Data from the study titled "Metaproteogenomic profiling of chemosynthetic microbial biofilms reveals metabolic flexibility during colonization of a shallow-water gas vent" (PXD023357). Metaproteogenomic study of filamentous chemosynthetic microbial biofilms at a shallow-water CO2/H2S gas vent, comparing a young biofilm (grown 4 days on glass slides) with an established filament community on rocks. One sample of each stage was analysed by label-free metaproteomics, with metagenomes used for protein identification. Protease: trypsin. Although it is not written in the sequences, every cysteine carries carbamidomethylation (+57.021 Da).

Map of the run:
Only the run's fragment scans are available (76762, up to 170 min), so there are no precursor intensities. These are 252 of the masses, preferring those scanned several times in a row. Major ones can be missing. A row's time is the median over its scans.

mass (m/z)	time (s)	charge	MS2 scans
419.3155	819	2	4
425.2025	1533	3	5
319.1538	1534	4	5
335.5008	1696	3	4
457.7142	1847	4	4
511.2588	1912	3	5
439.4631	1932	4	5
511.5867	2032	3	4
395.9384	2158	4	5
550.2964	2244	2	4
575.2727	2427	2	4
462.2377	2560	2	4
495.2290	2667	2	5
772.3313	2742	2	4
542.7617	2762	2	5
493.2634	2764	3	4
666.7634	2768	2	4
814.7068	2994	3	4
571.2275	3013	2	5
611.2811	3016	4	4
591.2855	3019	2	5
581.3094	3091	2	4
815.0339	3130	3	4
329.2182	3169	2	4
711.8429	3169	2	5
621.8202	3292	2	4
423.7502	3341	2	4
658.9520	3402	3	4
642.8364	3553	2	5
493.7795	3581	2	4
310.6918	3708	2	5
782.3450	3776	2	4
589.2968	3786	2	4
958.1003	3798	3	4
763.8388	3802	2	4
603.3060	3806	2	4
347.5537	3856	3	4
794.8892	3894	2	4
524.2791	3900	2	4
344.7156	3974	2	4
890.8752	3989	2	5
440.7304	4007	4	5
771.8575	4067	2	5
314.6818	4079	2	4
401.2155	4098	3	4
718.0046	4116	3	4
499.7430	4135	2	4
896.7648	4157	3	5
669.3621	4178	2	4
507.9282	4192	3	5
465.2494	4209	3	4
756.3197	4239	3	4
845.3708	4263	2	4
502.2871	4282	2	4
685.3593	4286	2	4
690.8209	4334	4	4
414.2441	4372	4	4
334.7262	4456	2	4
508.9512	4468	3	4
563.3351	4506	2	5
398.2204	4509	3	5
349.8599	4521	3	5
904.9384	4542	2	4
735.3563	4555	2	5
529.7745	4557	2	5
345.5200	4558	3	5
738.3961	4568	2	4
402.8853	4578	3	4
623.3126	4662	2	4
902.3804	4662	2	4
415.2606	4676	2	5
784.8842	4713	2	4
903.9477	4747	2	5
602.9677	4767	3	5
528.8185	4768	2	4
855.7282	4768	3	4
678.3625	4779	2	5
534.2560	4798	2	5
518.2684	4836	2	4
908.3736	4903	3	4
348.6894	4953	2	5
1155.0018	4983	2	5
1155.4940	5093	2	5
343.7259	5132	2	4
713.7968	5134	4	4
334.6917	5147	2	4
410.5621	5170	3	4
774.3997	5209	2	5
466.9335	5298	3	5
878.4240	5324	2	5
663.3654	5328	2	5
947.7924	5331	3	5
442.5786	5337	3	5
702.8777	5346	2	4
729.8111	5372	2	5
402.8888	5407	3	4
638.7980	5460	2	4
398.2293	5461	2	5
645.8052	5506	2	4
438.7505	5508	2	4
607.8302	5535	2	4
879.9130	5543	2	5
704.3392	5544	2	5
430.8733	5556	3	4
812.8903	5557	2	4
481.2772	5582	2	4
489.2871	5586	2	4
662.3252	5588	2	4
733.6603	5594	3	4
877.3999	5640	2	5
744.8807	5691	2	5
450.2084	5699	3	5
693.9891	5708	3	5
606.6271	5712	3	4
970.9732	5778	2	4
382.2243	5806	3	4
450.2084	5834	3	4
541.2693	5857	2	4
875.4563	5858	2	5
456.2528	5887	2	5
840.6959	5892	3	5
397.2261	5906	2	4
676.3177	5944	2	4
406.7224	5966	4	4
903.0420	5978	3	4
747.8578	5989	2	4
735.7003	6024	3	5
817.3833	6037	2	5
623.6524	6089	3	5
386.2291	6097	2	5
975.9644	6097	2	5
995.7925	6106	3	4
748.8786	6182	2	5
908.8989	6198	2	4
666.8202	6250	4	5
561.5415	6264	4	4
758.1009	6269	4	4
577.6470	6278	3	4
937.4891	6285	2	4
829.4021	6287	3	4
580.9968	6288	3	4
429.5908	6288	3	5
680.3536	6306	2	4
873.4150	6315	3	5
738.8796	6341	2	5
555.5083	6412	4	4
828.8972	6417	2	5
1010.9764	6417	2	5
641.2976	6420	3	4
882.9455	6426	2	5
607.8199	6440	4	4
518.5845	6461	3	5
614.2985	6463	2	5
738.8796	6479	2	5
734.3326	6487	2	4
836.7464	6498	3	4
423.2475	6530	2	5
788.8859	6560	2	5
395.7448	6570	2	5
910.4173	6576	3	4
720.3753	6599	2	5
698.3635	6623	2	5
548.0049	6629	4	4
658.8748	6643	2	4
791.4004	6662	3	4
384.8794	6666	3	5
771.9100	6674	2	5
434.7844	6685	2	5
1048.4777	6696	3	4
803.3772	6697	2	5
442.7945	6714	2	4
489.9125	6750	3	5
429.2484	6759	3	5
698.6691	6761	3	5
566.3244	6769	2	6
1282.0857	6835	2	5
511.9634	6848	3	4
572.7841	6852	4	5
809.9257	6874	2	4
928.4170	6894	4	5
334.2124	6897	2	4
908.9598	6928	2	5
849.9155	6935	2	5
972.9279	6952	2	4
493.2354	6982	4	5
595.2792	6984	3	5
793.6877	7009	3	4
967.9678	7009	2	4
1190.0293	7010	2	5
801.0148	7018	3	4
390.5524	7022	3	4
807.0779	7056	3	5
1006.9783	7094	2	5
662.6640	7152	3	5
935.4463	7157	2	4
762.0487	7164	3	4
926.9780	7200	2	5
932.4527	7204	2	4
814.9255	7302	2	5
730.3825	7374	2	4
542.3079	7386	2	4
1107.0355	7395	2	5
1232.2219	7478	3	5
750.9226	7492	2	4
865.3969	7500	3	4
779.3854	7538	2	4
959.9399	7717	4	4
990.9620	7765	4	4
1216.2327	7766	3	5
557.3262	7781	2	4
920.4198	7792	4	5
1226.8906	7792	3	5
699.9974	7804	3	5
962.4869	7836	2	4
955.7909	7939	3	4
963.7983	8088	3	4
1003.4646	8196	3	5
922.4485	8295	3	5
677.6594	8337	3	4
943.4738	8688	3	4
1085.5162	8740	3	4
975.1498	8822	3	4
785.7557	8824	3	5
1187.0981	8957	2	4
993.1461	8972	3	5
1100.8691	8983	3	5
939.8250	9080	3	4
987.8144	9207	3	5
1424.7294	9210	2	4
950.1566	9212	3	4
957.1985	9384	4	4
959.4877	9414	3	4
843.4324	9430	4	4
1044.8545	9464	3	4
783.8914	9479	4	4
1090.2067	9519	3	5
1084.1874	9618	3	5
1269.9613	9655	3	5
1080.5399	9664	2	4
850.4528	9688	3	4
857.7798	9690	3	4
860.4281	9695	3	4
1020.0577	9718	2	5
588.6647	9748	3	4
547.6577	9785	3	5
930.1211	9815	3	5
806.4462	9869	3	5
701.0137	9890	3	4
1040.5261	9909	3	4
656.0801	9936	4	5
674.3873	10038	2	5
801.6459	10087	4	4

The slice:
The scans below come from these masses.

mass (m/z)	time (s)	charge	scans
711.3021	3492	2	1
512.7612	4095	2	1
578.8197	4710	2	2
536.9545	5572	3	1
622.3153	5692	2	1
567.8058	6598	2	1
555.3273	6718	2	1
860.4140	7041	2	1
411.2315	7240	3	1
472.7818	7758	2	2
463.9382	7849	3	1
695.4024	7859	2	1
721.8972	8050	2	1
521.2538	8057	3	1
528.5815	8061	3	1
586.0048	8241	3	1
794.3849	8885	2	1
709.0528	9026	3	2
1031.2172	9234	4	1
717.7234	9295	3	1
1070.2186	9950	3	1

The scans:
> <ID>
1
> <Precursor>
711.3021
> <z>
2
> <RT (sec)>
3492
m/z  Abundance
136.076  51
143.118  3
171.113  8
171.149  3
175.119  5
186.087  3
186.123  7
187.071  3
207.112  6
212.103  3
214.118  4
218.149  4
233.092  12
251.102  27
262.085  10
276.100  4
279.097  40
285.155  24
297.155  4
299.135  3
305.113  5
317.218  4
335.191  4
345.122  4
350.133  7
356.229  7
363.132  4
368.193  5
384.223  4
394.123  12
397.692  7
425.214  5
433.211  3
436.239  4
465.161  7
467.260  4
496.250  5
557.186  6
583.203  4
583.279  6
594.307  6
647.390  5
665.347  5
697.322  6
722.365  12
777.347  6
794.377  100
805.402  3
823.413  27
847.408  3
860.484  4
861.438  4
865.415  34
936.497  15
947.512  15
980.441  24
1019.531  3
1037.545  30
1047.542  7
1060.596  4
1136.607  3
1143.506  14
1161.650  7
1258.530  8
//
Ranked matches:
1. YDYDAPNSASYR (99%)
Explained peaks: 136.076 is Imm-Y, 175.119 is y1, 187.071 is int DA, 212.103 is int PN, 251.102 is a2, 279.097 is b2, 299.135 is int PNS, 350.133 is int YDA, 394.123 is int DYD, 397.692 is y7++, 425.214 is y3, 433.211 is y8++, 465.161 is int DYDA, 496.250 is y4, 557.186 is b4, 583.279 is y5, 697.322 is y6, 777.347 is y7-NH3, 794.377 is y7, 847.408 is y8-H2O, 865.415 is y8, 980.441 is y9, 1143.506 is y10, 1258.530 is y11

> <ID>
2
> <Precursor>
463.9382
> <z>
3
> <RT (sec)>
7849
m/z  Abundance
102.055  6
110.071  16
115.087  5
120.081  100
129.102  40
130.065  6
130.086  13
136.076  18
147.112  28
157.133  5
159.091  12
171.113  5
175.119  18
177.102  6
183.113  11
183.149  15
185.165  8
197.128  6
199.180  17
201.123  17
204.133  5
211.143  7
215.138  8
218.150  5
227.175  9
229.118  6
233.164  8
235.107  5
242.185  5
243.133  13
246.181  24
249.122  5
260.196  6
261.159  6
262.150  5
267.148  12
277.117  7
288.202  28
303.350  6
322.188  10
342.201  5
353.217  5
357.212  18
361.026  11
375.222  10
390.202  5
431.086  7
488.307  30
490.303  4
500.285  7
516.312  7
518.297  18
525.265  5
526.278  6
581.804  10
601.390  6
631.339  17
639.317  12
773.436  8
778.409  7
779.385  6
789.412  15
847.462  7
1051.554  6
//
Ranked matches:
1. KLFEVGDIIEVK (99%)
Explained peaks: 102.055 is Imm-E, 120.081 is Imm-F, 129.102 is y1-H2O, 130.086 is y1-NH3, 147.112 is y1, 242.185 is b2, 246.181 is y2, 342.201 is int DII, 357.212 is y3-H2O, 375.222 is y3, 390.202 is int LFE, 488.307 is y4, 490.303 is a4, 500.285 is b4-H2O, 518.297 is b4, 601.390 is y5, 773.436 is y7, 789.412 is b7

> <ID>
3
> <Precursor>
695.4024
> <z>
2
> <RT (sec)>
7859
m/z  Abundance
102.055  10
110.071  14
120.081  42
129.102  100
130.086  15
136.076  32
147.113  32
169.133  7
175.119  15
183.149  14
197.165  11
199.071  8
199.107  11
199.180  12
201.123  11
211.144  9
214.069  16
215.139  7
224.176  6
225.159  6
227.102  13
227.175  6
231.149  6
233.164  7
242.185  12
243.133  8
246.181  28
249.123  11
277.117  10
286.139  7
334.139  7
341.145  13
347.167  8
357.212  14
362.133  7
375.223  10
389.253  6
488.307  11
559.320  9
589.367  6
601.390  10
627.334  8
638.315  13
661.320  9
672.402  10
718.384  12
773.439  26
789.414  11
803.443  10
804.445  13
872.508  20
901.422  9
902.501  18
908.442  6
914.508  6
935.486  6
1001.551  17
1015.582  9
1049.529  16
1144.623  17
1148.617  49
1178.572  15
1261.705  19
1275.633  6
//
Same neutral mass as scan 2, in a different charge state and at about the same time. The peaks in common include that scan's b2, b7, y1, y2, y3, y4, y5 and y7.
Ranked matches:
1. KLFEVGDIIEVK (99%)
Explained peaks: 102.055 is Imm-E, 120.081 is Imm-F, 129.102 is y1-H2O, 130.086 is y1-NH3, 147.113 is y1, 199.180 is int II-CO, 215.139 is int IE-CO, 224.176 is b2-H2O, 225.159 is b2-NH3, 227.175 is int II, 242.185 is b2, 243.133 is int IE, 246.181 is y2, 249.123 is int FE-CO, 277.117 is int FE, 286.139 is int EVG, 357.212 is y3-H2O, 375.223 is y3, 389.253 is b3, 488.307 is y4, 601.390 is y5, 773.439 is y7, 789.414 is b7, 872.508 is y8, 902.501 is b8, 1001.551 is y9, 1015.582 is b9, 1144.623 is b10, 1148.617 is y10, 1261.705 is y11

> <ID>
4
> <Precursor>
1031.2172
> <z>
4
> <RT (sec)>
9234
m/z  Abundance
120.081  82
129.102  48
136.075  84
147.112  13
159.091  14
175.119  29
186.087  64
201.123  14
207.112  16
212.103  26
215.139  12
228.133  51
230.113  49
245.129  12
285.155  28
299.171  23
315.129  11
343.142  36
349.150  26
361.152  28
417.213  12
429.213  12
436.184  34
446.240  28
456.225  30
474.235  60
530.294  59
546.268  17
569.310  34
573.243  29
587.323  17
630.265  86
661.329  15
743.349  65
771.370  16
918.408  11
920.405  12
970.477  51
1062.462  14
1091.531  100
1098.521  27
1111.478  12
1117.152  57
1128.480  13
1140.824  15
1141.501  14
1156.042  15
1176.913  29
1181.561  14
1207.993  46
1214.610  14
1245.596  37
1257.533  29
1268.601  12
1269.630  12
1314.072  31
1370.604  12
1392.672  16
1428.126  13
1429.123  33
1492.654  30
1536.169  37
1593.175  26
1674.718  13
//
Ranked matches: unknown

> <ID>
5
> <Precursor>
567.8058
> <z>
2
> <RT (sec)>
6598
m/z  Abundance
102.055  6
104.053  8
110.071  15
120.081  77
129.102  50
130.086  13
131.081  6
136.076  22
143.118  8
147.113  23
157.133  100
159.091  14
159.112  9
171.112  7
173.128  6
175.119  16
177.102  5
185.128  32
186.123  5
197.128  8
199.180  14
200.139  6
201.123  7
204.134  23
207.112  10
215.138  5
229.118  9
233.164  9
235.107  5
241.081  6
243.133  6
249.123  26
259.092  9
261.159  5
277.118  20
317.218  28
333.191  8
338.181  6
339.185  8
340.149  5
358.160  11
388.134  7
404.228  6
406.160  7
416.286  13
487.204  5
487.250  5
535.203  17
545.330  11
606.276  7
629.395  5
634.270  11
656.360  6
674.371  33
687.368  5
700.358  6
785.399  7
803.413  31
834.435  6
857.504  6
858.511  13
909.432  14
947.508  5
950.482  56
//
Ranked matches:
1. AIFEEEVLGK (99%)
Explained peaks: 102.055 is Imm-E, 120.081 is Imm-F, 129.102 is y1-H2O, 130.086 is y1-NH3, 143.118 is int LG-CO, 147.113 is y1, 157.133 is a2, 171.112 is int LG, 185.128 is b2, 186.123 is y2-H2O, 201.123 is int EV-CO, 204.134 is y2, 229.118 is int EV, 233.164 is int IF-CO, 241.081 is int EE-H2O, 249.123 is int FE-CO, 259.092 is int EE, 261.159 is int IF, 277.118 is int FE, 317.218 is y3, 340.149 is int EEV-H2O, 358.160 is int EEV, 388.134 is int EEE, 406.160 is int FEE, 416.286 is y4, 487.204 is int EEEV, 535.203 is int FEEE, 545.330 is y5, 656.360 is y6-H2O, 674.371 is y6, 785.399 is y7-H2O, 803.413 is y7, 950.482 is y8

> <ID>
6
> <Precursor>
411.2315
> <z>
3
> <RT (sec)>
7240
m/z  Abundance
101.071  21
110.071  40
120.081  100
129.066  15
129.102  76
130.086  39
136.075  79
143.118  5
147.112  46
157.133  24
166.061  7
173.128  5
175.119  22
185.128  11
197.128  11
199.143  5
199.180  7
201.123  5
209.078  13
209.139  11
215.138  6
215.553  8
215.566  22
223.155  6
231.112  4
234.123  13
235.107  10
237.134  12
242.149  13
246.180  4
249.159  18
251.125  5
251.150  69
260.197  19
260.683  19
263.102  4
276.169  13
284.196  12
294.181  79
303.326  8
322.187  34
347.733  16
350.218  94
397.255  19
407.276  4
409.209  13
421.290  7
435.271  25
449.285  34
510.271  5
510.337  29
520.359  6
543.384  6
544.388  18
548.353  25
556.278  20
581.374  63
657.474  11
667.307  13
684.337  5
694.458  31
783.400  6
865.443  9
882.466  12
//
Ranked matches: no confident match

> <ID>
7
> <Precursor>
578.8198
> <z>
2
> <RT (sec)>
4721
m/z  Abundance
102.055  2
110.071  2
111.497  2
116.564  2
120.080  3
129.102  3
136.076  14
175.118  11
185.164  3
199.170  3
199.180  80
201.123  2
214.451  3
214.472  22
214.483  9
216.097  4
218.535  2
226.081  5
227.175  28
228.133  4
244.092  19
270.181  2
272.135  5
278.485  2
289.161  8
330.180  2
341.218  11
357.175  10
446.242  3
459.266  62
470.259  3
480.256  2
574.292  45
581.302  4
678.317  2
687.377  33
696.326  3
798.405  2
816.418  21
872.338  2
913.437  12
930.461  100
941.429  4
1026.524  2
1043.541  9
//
Ranked matches:
1. IINEIDGINR (99%)
Explained peaks: 102.055 is Imm-E, 175.118 is y1, 199.180 is a2, 216.097 is int NE-CO, 226.081 is int NE-H2O, 227.175 is b2, 228.133 is int IN, 244.092 is int NE, 272.135 is y2-NH3, 289.161 is y2, 341.218 is b3, 357.175 is int INE, 459.266 is y4, 470.259 is b4, 574.292 is y5, 687.377 is y6, 798.405 is y7-H2O, 816.418 is y7, 913.437 is y8-NH3, 930.461 is y8, 1026.524 is y9-NH3, 1043.541 is y9

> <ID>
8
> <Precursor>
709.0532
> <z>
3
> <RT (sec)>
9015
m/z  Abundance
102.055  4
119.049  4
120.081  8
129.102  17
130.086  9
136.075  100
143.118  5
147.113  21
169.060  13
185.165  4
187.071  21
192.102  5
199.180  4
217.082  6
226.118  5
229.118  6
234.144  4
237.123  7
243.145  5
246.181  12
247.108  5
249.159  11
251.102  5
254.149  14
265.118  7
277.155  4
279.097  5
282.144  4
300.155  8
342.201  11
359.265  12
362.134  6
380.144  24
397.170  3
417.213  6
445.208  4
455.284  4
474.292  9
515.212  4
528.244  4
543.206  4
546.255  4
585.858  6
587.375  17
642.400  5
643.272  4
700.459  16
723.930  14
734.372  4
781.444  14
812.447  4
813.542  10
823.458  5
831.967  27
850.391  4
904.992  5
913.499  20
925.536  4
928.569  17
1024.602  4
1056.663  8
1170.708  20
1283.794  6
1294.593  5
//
Ranked matches:
1. EGIYTDYINKDLLLDIVK (99%)
Explained peaks: 102.055 is a1, 129.102 is y1-H2O, 130.086 is y1-NH3, 136.075 is Imm-Y, 147.113 is y1, 169.060 is b2-H2O, 187.071 is b2, 217.082 is int TD, 229.118 is int DL, 237.123 is int YT-CO, 243.145 is int NK, 246.181 is y2, 247.108 is int YT-H2O, 249.159 is int IY-CO, 251.102 is int DY-CO, 265.118 is int YT, 277.155 is int IY, 279.097 is int DY, 282.144 is b3-H2O, 300.155 is b3, 342.201 is int DLL, 359.265 is y3, 362.134 is int YTD-H2O, 380.144 is int YTD, 445.208 is b4-H2O, 455.284 is int DLLL, 474.292 is y4, 543.206 is int YTDY, 546.255 is b5-H2O, 585.858 is y10++, 587.375 is y5, 642.400 is y11++, 700.459 is y6, 723.930 is y12++, 781.444 is y13++, 813.542 is y7, 823.458 is y14-NH3++, 831.967 is y14++, 904.992 is y15-NH3++, 913.499 is y15++, 928.569 is y8, 1056.663 is y9, 1170.708 is y10, 1283.794 is y11, 1294.593 is b11-H2O

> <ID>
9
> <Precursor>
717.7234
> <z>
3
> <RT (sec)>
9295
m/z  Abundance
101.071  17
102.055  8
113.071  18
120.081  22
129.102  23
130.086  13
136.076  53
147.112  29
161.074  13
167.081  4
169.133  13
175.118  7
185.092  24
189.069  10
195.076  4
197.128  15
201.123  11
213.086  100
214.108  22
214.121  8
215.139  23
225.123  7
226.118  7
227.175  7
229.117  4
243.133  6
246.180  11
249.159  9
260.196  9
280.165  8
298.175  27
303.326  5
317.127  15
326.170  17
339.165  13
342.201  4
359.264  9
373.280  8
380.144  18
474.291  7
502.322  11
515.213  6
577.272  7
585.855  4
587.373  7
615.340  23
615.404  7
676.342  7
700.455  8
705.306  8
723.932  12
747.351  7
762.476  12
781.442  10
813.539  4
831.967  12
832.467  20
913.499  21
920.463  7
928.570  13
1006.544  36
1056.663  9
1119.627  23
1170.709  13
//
Against scan 8, the neutral mass is about 26.01 Da heavier. Shared peaks include scan 8's y8, y9, y10, y10++, y12++, y13++, y14++ and y15++. Shifted by that mass: that scan's b2 to 213.086, b3 to 326.170.
Ranked matches:
1. [Delta:H(2)C(2)]-EGIYTDYINKDLLLDIVK (90%)
Explained peaks: 102.055 is Imm-E, 129.102 is y1-H2O, 130.086 is y1-NH3, 136.076 is Imm-Y, 147.112 is y1, 185.092 is a2, 195.076 is b2-H2O, 201.123 is int DL-CO, 213.086 is b2, 227.175 is int LL, 229.117 is int DL, 246.180 is y2, 298.175 is a3, 326.170 is b3, 342.201 is int DLL, 359.264 is y3, 380.144 is int YTD, 474.291 is y4, 585.855 is y10++, 587.373 is y5, 700.455 is y6, 705.306 is b6, 723.932 is y12++, 781.442 is y13++, 813.539 is y7, 831.967 is y14++, 832.467 is y14++ iso1, 913.499 is y15++, 928.570 is y8, 1056.663 is y9, 1170.709 is y10

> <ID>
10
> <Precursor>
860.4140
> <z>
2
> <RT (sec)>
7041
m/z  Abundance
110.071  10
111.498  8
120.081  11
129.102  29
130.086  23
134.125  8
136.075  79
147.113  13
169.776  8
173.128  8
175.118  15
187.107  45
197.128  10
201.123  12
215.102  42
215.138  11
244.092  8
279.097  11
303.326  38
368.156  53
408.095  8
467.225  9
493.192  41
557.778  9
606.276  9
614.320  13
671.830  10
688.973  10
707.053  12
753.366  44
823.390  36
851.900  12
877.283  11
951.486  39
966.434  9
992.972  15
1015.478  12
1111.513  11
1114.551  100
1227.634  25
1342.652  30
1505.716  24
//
Ranked matches:
1. DVYDIYKNELYER (99%)
Explained peaks: 136.075 is Imm-Y, 175.118 is y1, 187.107 is a2, 215.102 is b2, 244.092 is int NE, 279.097 is int YD, 467.225 is y3, 493.192 is b4, 557.778 is y8++, 606.276 is b5, 614.320 is y9++, 671.830 is y10++, 753.366 is y11++, 823.390 is y6, 851.900 is precursor-NH3++, 951.486 is y7, 1114.551 is y8, 1227.634 is y9, 1342.652 is y10, 1505.716 is y11

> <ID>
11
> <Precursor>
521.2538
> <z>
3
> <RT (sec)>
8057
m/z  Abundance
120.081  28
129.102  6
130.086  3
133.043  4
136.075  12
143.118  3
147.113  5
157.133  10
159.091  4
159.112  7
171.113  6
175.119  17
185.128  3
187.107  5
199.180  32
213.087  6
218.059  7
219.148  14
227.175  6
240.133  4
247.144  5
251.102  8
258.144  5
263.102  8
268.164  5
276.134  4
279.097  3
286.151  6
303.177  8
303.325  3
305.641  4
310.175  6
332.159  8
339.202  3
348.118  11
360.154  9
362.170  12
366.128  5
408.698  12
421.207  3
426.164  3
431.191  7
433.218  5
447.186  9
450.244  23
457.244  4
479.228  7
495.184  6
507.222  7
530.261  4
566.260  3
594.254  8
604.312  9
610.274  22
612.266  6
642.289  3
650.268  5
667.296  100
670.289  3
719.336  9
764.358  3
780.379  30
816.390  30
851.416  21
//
Ranked matches:
1. VFDYSVALGCFQR (99%)
Explained peaks: 120.081 is Imm-F, 133.043 is Imm-C(cam), 136.075 is Imm-Y, 143.118 is int VA-CO, 157.133 is int AL-CO, 159.112 is int SV-CO, 171.113 is int VA, 175.119 is y1, 185.128 is int AL, 187.107 is int SV, 218.059 is int GC, 219.148 is a2, 240.133 is int SVA-H2O, 247.144 is b2, 251.102 is int YS, 258.144 is int SVA, 263.102 is int FD, 276.134 is int FQ, 279.097 is int DY, 286.151 is y2-NH3, 303.177 is y2, 305.641 is y4++, 348.118 is int DYS-H2O, 362.170 is b3, 366.128 is int DYS, 421.207 is int YSVA, 426.164 is int FDY, 433.218 is y3-NH3, 450.244 is y3, 507.222 is b4-H2O, 594.254 is b5-H2O, 610.274 is y4, 612.266 is b5, 650.268 is y5-NH3, 667.296 is y5, 764.358 is b7-H2O, 780.379 is y6, 851.416 is y7

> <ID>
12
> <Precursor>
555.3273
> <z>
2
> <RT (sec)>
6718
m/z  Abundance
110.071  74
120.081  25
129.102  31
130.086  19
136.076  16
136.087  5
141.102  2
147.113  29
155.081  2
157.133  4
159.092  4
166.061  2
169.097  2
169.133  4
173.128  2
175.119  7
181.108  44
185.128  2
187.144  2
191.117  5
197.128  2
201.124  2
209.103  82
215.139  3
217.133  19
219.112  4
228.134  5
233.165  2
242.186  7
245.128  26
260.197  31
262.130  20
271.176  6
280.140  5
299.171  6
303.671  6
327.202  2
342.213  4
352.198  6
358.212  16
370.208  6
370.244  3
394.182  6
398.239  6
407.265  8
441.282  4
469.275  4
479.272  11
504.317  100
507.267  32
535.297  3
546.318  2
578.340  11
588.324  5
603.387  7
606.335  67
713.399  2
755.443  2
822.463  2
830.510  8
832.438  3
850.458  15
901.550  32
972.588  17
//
Ranked matches:
1. HAAGGIVPFLK (99%)
Explained peaks: 110.071 is Imm-H, 120.081 is Imm-F, 129.102 is y1-H2O, 130.086 is y1-NH3, 147.113 is y1, 169.133 is int VP-CO, 181.108 is a2, 197.128 is int VP, 209.103 is b2, 217.133 is int PF-CO, 228.134 is int GGI, 242.186 is y2-H2O, 245.128 is int PF, 260.197 is y2, 262.130 is b3-H2O, 280.140 is b3, 299.171 is int AGGI, 303.671 is b7++, 327.202 is int GGIV, 352.198 is b8++, 358.212 is int PFL, 394.182 is b5, 407.265 is y3, 479.272 is a6, 504.317 is y4, 507.267 is b6, 546.318 is precursor-H2O++, 578.340 is a7, 588.324 is b7-H2O, 603.387 is y5, 606.335 is b7, 822.463 is a9, 830.510 is y8, 832.438 is b9-H2O, 850.458 is b9, 901.550 is y9, 972.588 is y10

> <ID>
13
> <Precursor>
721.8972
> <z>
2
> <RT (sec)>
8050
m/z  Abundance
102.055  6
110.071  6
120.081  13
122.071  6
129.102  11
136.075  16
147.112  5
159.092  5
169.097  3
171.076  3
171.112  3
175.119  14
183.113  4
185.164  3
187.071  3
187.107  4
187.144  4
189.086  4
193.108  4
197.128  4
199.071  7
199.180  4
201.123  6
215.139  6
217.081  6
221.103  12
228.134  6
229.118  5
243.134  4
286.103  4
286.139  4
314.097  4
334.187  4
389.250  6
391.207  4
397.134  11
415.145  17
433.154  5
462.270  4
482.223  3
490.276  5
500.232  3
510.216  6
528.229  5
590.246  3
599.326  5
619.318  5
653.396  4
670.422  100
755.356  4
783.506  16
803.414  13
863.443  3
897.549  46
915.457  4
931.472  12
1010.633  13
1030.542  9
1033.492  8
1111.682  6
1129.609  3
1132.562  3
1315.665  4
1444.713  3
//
Ranked matches: no confident match

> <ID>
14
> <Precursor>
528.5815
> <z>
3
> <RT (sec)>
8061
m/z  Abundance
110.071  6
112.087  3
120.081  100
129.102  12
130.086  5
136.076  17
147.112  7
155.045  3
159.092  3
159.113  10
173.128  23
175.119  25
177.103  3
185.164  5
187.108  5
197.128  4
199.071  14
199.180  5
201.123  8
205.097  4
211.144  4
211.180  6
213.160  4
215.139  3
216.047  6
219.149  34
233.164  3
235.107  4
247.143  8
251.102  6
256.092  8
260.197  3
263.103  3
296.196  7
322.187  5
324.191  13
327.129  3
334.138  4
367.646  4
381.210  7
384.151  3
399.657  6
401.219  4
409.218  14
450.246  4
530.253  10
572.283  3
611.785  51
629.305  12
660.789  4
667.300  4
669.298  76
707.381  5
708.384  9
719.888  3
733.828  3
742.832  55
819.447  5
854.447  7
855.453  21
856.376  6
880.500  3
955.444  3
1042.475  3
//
Against scan 11, the neutral mass is about 21.98 Da heavier. Recurring here: scan 11's b2, y1, y3 and y5. Shifted by that mass: scan 11's b3 to 384.151.
Ranked matches:
1. VFDYSVALGCFQR plus a sodium ion in place of a proton (+21.982 Da), site not determined (90%)
Explained peaks: 112.087 is Imm-R-NH3, 120.081 is Imm-F, 136.076 is Imm-Y, 159.113 is int SV-CO, 175.119 is y1, 187.108 is int SV, 219.149 is a2, 247.143 is b2, 251.102 is int YS, 384.151 is b3, 450.246 is y3, 660.789 is y11-NH3++, 667.300 is y5, 669.298 is y11++, 733.828 is y12-H2O++, 742.832 is y12++

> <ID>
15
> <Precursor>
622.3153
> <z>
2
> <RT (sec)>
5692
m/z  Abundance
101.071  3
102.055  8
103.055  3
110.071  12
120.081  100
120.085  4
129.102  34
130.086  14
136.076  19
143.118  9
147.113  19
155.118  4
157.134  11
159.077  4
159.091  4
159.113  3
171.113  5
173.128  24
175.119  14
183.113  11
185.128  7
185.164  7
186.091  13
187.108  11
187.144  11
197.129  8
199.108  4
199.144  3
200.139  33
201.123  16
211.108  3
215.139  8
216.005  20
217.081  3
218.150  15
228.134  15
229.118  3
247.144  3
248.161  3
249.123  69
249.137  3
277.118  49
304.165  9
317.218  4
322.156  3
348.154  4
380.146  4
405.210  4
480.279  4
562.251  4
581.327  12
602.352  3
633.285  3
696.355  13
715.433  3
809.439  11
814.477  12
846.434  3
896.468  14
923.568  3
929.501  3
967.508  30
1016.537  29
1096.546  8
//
Ranked matches:
1. FEASIDTYVAK (99%)
Explained peaks: 102.055 is Imm-E, 120.081 is Imm-F, 129.102 is y1-H2O, 130.086 is y1-NH3, 136.076 is Imm-Y, 143.118 is int VA-CO, 147.113 is y1, 159.077 is int AS, 171.113 is int VA, 200.139 is y2-H2O, 201.123 is y2-NH3, 217.081 is int DT, 218.150 is y2, 229.118 is int ID, 249.123 is a2, 277.118 is b2, 317.218 is y3, 348.154 is b3, 380.146 is int DTY, 480.279 is y4, 581.327 is y5, 696.355 is y6, 809.439 is y7, 896.468 is y8, 967.508 is y9, 1096.546 is y10

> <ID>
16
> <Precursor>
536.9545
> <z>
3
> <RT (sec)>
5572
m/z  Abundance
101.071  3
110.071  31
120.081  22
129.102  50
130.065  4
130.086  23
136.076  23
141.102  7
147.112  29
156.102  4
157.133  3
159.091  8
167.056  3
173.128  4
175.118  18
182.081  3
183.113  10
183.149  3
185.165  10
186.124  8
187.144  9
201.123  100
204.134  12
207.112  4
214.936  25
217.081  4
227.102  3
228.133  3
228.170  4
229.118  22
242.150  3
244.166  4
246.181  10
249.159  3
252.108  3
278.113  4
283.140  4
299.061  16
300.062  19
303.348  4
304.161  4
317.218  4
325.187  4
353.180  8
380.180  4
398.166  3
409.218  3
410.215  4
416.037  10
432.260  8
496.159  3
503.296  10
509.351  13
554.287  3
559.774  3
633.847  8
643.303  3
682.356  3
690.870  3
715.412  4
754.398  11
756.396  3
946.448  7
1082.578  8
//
Ranked matches:
1. DINGKDLVNHAWVK (99%)
Explained peaks: 110.071 is Imm-H, 129.102 is y1-H2O, 130.086 is y1-NH3, 147.112 is y1, 159.091 is Imm-W, 186.124 is int GK, 201.123 is a2, 228.133 is int IN, 228.170 is y2-H2O, 229.118 is b2, 246.181 is y2, 252.108 is int NH, 432.260 is y3, 503.296 is y4, 633.847 is y11++, 643.303 is b6, 682.356 is y12-NH3++, 690.870 is y12++, 754.398 is y6

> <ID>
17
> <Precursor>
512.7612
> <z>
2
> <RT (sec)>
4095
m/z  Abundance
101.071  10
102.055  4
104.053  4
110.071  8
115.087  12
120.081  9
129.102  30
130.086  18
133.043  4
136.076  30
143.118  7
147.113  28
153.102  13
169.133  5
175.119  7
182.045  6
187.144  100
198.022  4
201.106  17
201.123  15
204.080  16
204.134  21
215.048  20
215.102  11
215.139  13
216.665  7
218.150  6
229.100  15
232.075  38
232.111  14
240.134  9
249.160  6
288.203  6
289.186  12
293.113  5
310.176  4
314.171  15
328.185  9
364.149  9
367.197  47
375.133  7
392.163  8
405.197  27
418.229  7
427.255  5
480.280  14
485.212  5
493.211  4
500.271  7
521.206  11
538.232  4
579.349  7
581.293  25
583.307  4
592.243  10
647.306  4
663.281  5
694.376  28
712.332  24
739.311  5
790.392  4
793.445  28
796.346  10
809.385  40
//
Ranked matches:
1. ACVDVIYGK (99%)
Explained peaks: 129.102 is y1-H2O, 130.086 is y1-NH3, 133.043 is Imm-C(cam), 136.076 is Imm-Y, 147.113 is y1, 204.080 is a2, 204.134 is y2, 232.075 is b2, 314.171 is int VDV, 328.185 is int DVI, 367.197 is y3, 375.133 is int CVD, 427.255 is int VDVI, 480.280 is y4, 579.349 is y5, 694.376 is y6, 793.445 is y7

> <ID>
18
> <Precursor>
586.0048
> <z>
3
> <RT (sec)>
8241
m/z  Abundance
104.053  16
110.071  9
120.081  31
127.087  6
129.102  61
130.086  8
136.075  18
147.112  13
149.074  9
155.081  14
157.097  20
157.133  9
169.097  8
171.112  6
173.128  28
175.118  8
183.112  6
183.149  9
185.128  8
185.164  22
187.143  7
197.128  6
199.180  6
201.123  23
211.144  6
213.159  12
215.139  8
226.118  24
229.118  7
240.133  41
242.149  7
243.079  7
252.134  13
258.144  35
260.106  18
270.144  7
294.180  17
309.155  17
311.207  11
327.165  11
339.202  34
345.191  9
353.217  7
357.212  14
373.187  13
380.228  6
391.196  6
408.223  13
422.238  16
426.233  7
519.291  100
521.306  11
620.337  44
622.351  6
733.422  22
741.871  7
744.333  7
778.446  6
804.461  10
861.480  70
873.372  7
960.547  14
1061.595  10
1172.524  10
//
Ranked matches:
1. GVTVIGPATVGAITPGAFK (99%)
Explained peaks: 120.081 is Imm-F, 127.087 is int GP-CO, 129.102 is a2, 130.086 is y1-NH3, 147.112 is y1, 155.081 is int GP, 157.097 is b2, 157.133 is int AI-CO, 169.097 is int PA, 171.112 is int IG, 173.128 is int VT-CO, 183.112 is y3++, 185.128 is int AI, 185.164 is int VI-CO, 187.143 is int IT-CO, 197.128 is int IT-H2O, 201.123 is int VT, 213.159 is int VI, 215.139 is int IT, 226.118 is int GPA, 240.133 is b3-H2O, 242.149 is int GAI, 252.134 is int PAT-H2O, 258.144 is b3, 270.144 is int PAT, 294.180 is y2, 327.165 is int GPAT, 339.202 is b4-H2O, 357.212 is b4, 373.187 is int PGAF, 422.238 is y4, 426.233 is int PATVG, 519.291 is y5, 620.337 is y6, 733.422 is y7, 778.446 is b9-H2O, 804.461 is y8, 861.480 is y9, 960.547 is y10, 1061.595 is y11

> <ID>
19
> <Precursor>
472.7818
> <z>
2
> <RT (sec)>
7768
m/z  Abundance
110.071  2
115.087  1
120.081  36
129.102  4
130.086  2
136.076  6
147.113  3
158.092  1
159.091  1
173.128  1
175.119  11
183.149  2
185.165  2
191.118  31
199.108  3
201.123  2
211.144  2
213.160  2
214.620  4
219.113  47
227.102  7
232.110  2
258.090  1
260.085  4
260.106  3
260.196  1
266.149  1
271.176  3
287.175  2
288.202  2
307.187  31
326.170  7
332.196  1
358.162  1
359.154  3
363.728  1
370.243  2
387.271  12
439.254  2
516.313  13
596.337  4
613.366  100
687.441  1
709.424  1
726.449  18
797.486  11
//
Ranked matches:
1. FALPEVIR (50%)
2. FALPEVLR (50%)
Explained peaks for the leading candidate: 120.081 is Imm-F, 158.092 is y1-NH3, 175.119 is y1, 183.149 is int LP-CO, 185.165 is int VI-CO, 191.118 is a2, 199.108 is int PE-CO, 211.144 is int LP, 213.160 is int VI, 219.113 is b2, 227.102 is int PE, 271.176 is y2-NH3, 288.202 is y2, 307.187 is y5++, 326.170 is int PEV, 332.196 is b3, 363.728 is y6++, 370.243 is y3-NH3, 387.271 is y3, 439.254 is int LPEV, 516.313 is y4, 596.337 is y5-NH3, 613.366 is y5, 709.424 is y6-NH3, 726.449 is y6, 797.486 is y7

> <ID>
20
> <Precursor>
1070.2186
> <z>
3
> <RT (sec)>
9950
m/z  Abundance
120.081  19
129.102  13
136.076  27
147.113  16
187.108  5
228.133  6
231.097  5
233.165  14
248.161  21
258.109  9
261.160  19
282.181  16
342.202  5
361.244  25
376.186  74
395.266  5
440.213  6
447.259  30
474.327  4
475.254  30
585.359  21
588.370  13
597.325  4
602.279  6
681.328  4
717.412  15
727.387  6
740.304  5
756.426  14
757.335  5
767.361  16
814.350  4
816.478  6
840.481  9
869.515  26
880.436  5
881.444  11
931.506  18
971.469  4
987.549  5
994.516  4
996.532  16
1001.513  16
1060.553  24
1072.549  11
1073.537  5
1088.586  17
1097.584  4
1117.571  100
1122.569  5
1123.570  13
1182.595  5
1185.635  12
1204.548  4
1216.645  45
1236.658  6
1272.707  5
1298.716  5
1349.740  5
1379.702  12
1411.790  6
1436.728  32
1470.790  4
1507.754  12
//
Ranked matches:
1. FLDVPIAISDATNLTEAGYVGEDVENILTK isolated at M+1 (99%)
Explained peaks: 120.081 is Imm-F, 129.102 is y1-H2O, 136.076 is Imm-Y, 147.113 is y1, 228.133 is int NL, 231.097 is int TE, 233.165 is a2, 248.161 is y2, 258.109 is int EAG, 261.160 is b2, 282.181 is int PIA, 361.244 is y3, 376.186 is b3, 395.266 is int PIAI, 447.259 is a4, 474.327 is y4, 475.254 is b4, 588.370 is y5, 597.325 is int PIAISD, 717.412 is y6, 756.426 is b7, 816.478 is y7, 869.515 is b8, 931.506 is y8, 1060.553 is y9, 1117.571 is y10, 1216.645 is y11, 1379.702 is y12, 1436.728 is y13, 1470.790 is b14, 1507.754 is y14

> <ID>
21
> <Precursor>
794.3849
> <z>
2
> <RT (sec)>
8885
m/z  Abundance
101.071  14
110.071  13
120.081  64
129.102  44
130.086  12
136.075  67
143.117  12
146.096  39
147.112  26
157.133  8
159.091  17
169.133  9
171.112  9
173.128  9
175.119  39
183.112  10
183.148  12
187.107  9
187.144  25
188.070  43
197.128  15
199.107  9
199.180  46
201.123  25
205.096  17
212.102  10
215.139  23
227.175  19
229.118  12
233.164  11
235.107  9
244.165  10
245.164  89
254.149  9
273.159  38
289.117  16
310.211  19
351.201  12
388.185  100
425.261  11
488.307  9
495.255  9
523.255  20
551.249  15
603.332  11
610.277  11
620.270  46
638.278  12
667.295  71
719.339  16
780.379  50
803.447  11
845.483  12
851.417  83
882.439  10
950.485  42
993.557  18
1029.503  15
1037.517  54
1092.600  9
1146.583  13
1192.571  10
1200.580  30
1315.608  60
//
Compared with scan 11, this peptide measures about 26.02 Da heavier. Shared peaks include that scan's y1, y4, y5, y6 and y7. Moved by the same mass: scan 11's b2 to 273.159, b3 to 388.185, b5 to 638.278.
Ranked matches:
1. [Delta:H(2)C(2)]-VFDYSVALGCFQR (85%)
Explained peaks: 101.071 is Imm-Q, 120.081 is Imm-F, 136.075 is Imm-Y, 143.117 is int VA-CO, 171.112 is int VA, 175.119 is y1, 187.107 is int SV, 245.164 is a2, 273.159 is b2, 388.185 is b3, 523.255 is a4, 551.249 is b4, 610.277 is y4, 620.270 is b5-H2O, 638.278 is b5, 667.295 is y5, 719.339 is b6-H2O, 780.379 is y6, 851.417 is y7, 950.485 is y8, 1037.517 is y9, 1200.580 is y10, 1315.608 is y11

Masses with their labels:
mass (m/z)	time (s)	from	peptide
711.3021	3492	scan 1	YDYDAPNSASYR
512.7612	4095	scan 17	ACVDVIYGK
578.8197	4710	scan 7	IINEIDGINR
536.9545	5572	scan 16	DINGKDLVNHAWVK
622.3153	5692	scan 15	FEASIDTYVAK
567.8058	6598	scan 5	AIFEEEVLGK
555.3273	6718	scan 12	HAAGGIVPFLK
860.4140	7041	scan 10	DVYDIYKNELYER
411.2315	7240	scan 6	not assigned
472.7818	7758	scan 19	FALPEVIR (I or L uncertain)
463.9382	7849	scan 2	KLFEVGDIIEVK
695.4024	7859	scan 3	KLFEVGDIIEVK
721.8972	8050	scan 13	not assigned
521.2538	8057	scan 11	VFDYSVALGCFQR
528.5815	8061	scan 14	VFDYSVALGCFQR with a sodium ion in place of a proton (+21.982 Da) (unlocalised)
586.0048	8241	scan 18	GVTVIGPATVGAITPGAFK
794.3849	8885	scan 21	[Delta:H(2)C(2)]-VFDYSVALGCFQR
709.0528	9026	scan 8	EGIYTDYINKDLLLDIVK
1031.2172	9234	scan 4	not assigned
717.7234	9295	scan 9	[Delta:H(2)C(2)]-EGIYTDYINKDLLLDIVK
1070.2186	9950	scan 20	FLDVPIAISDATNLTEAGYVGEDVENILTK isolated at M+1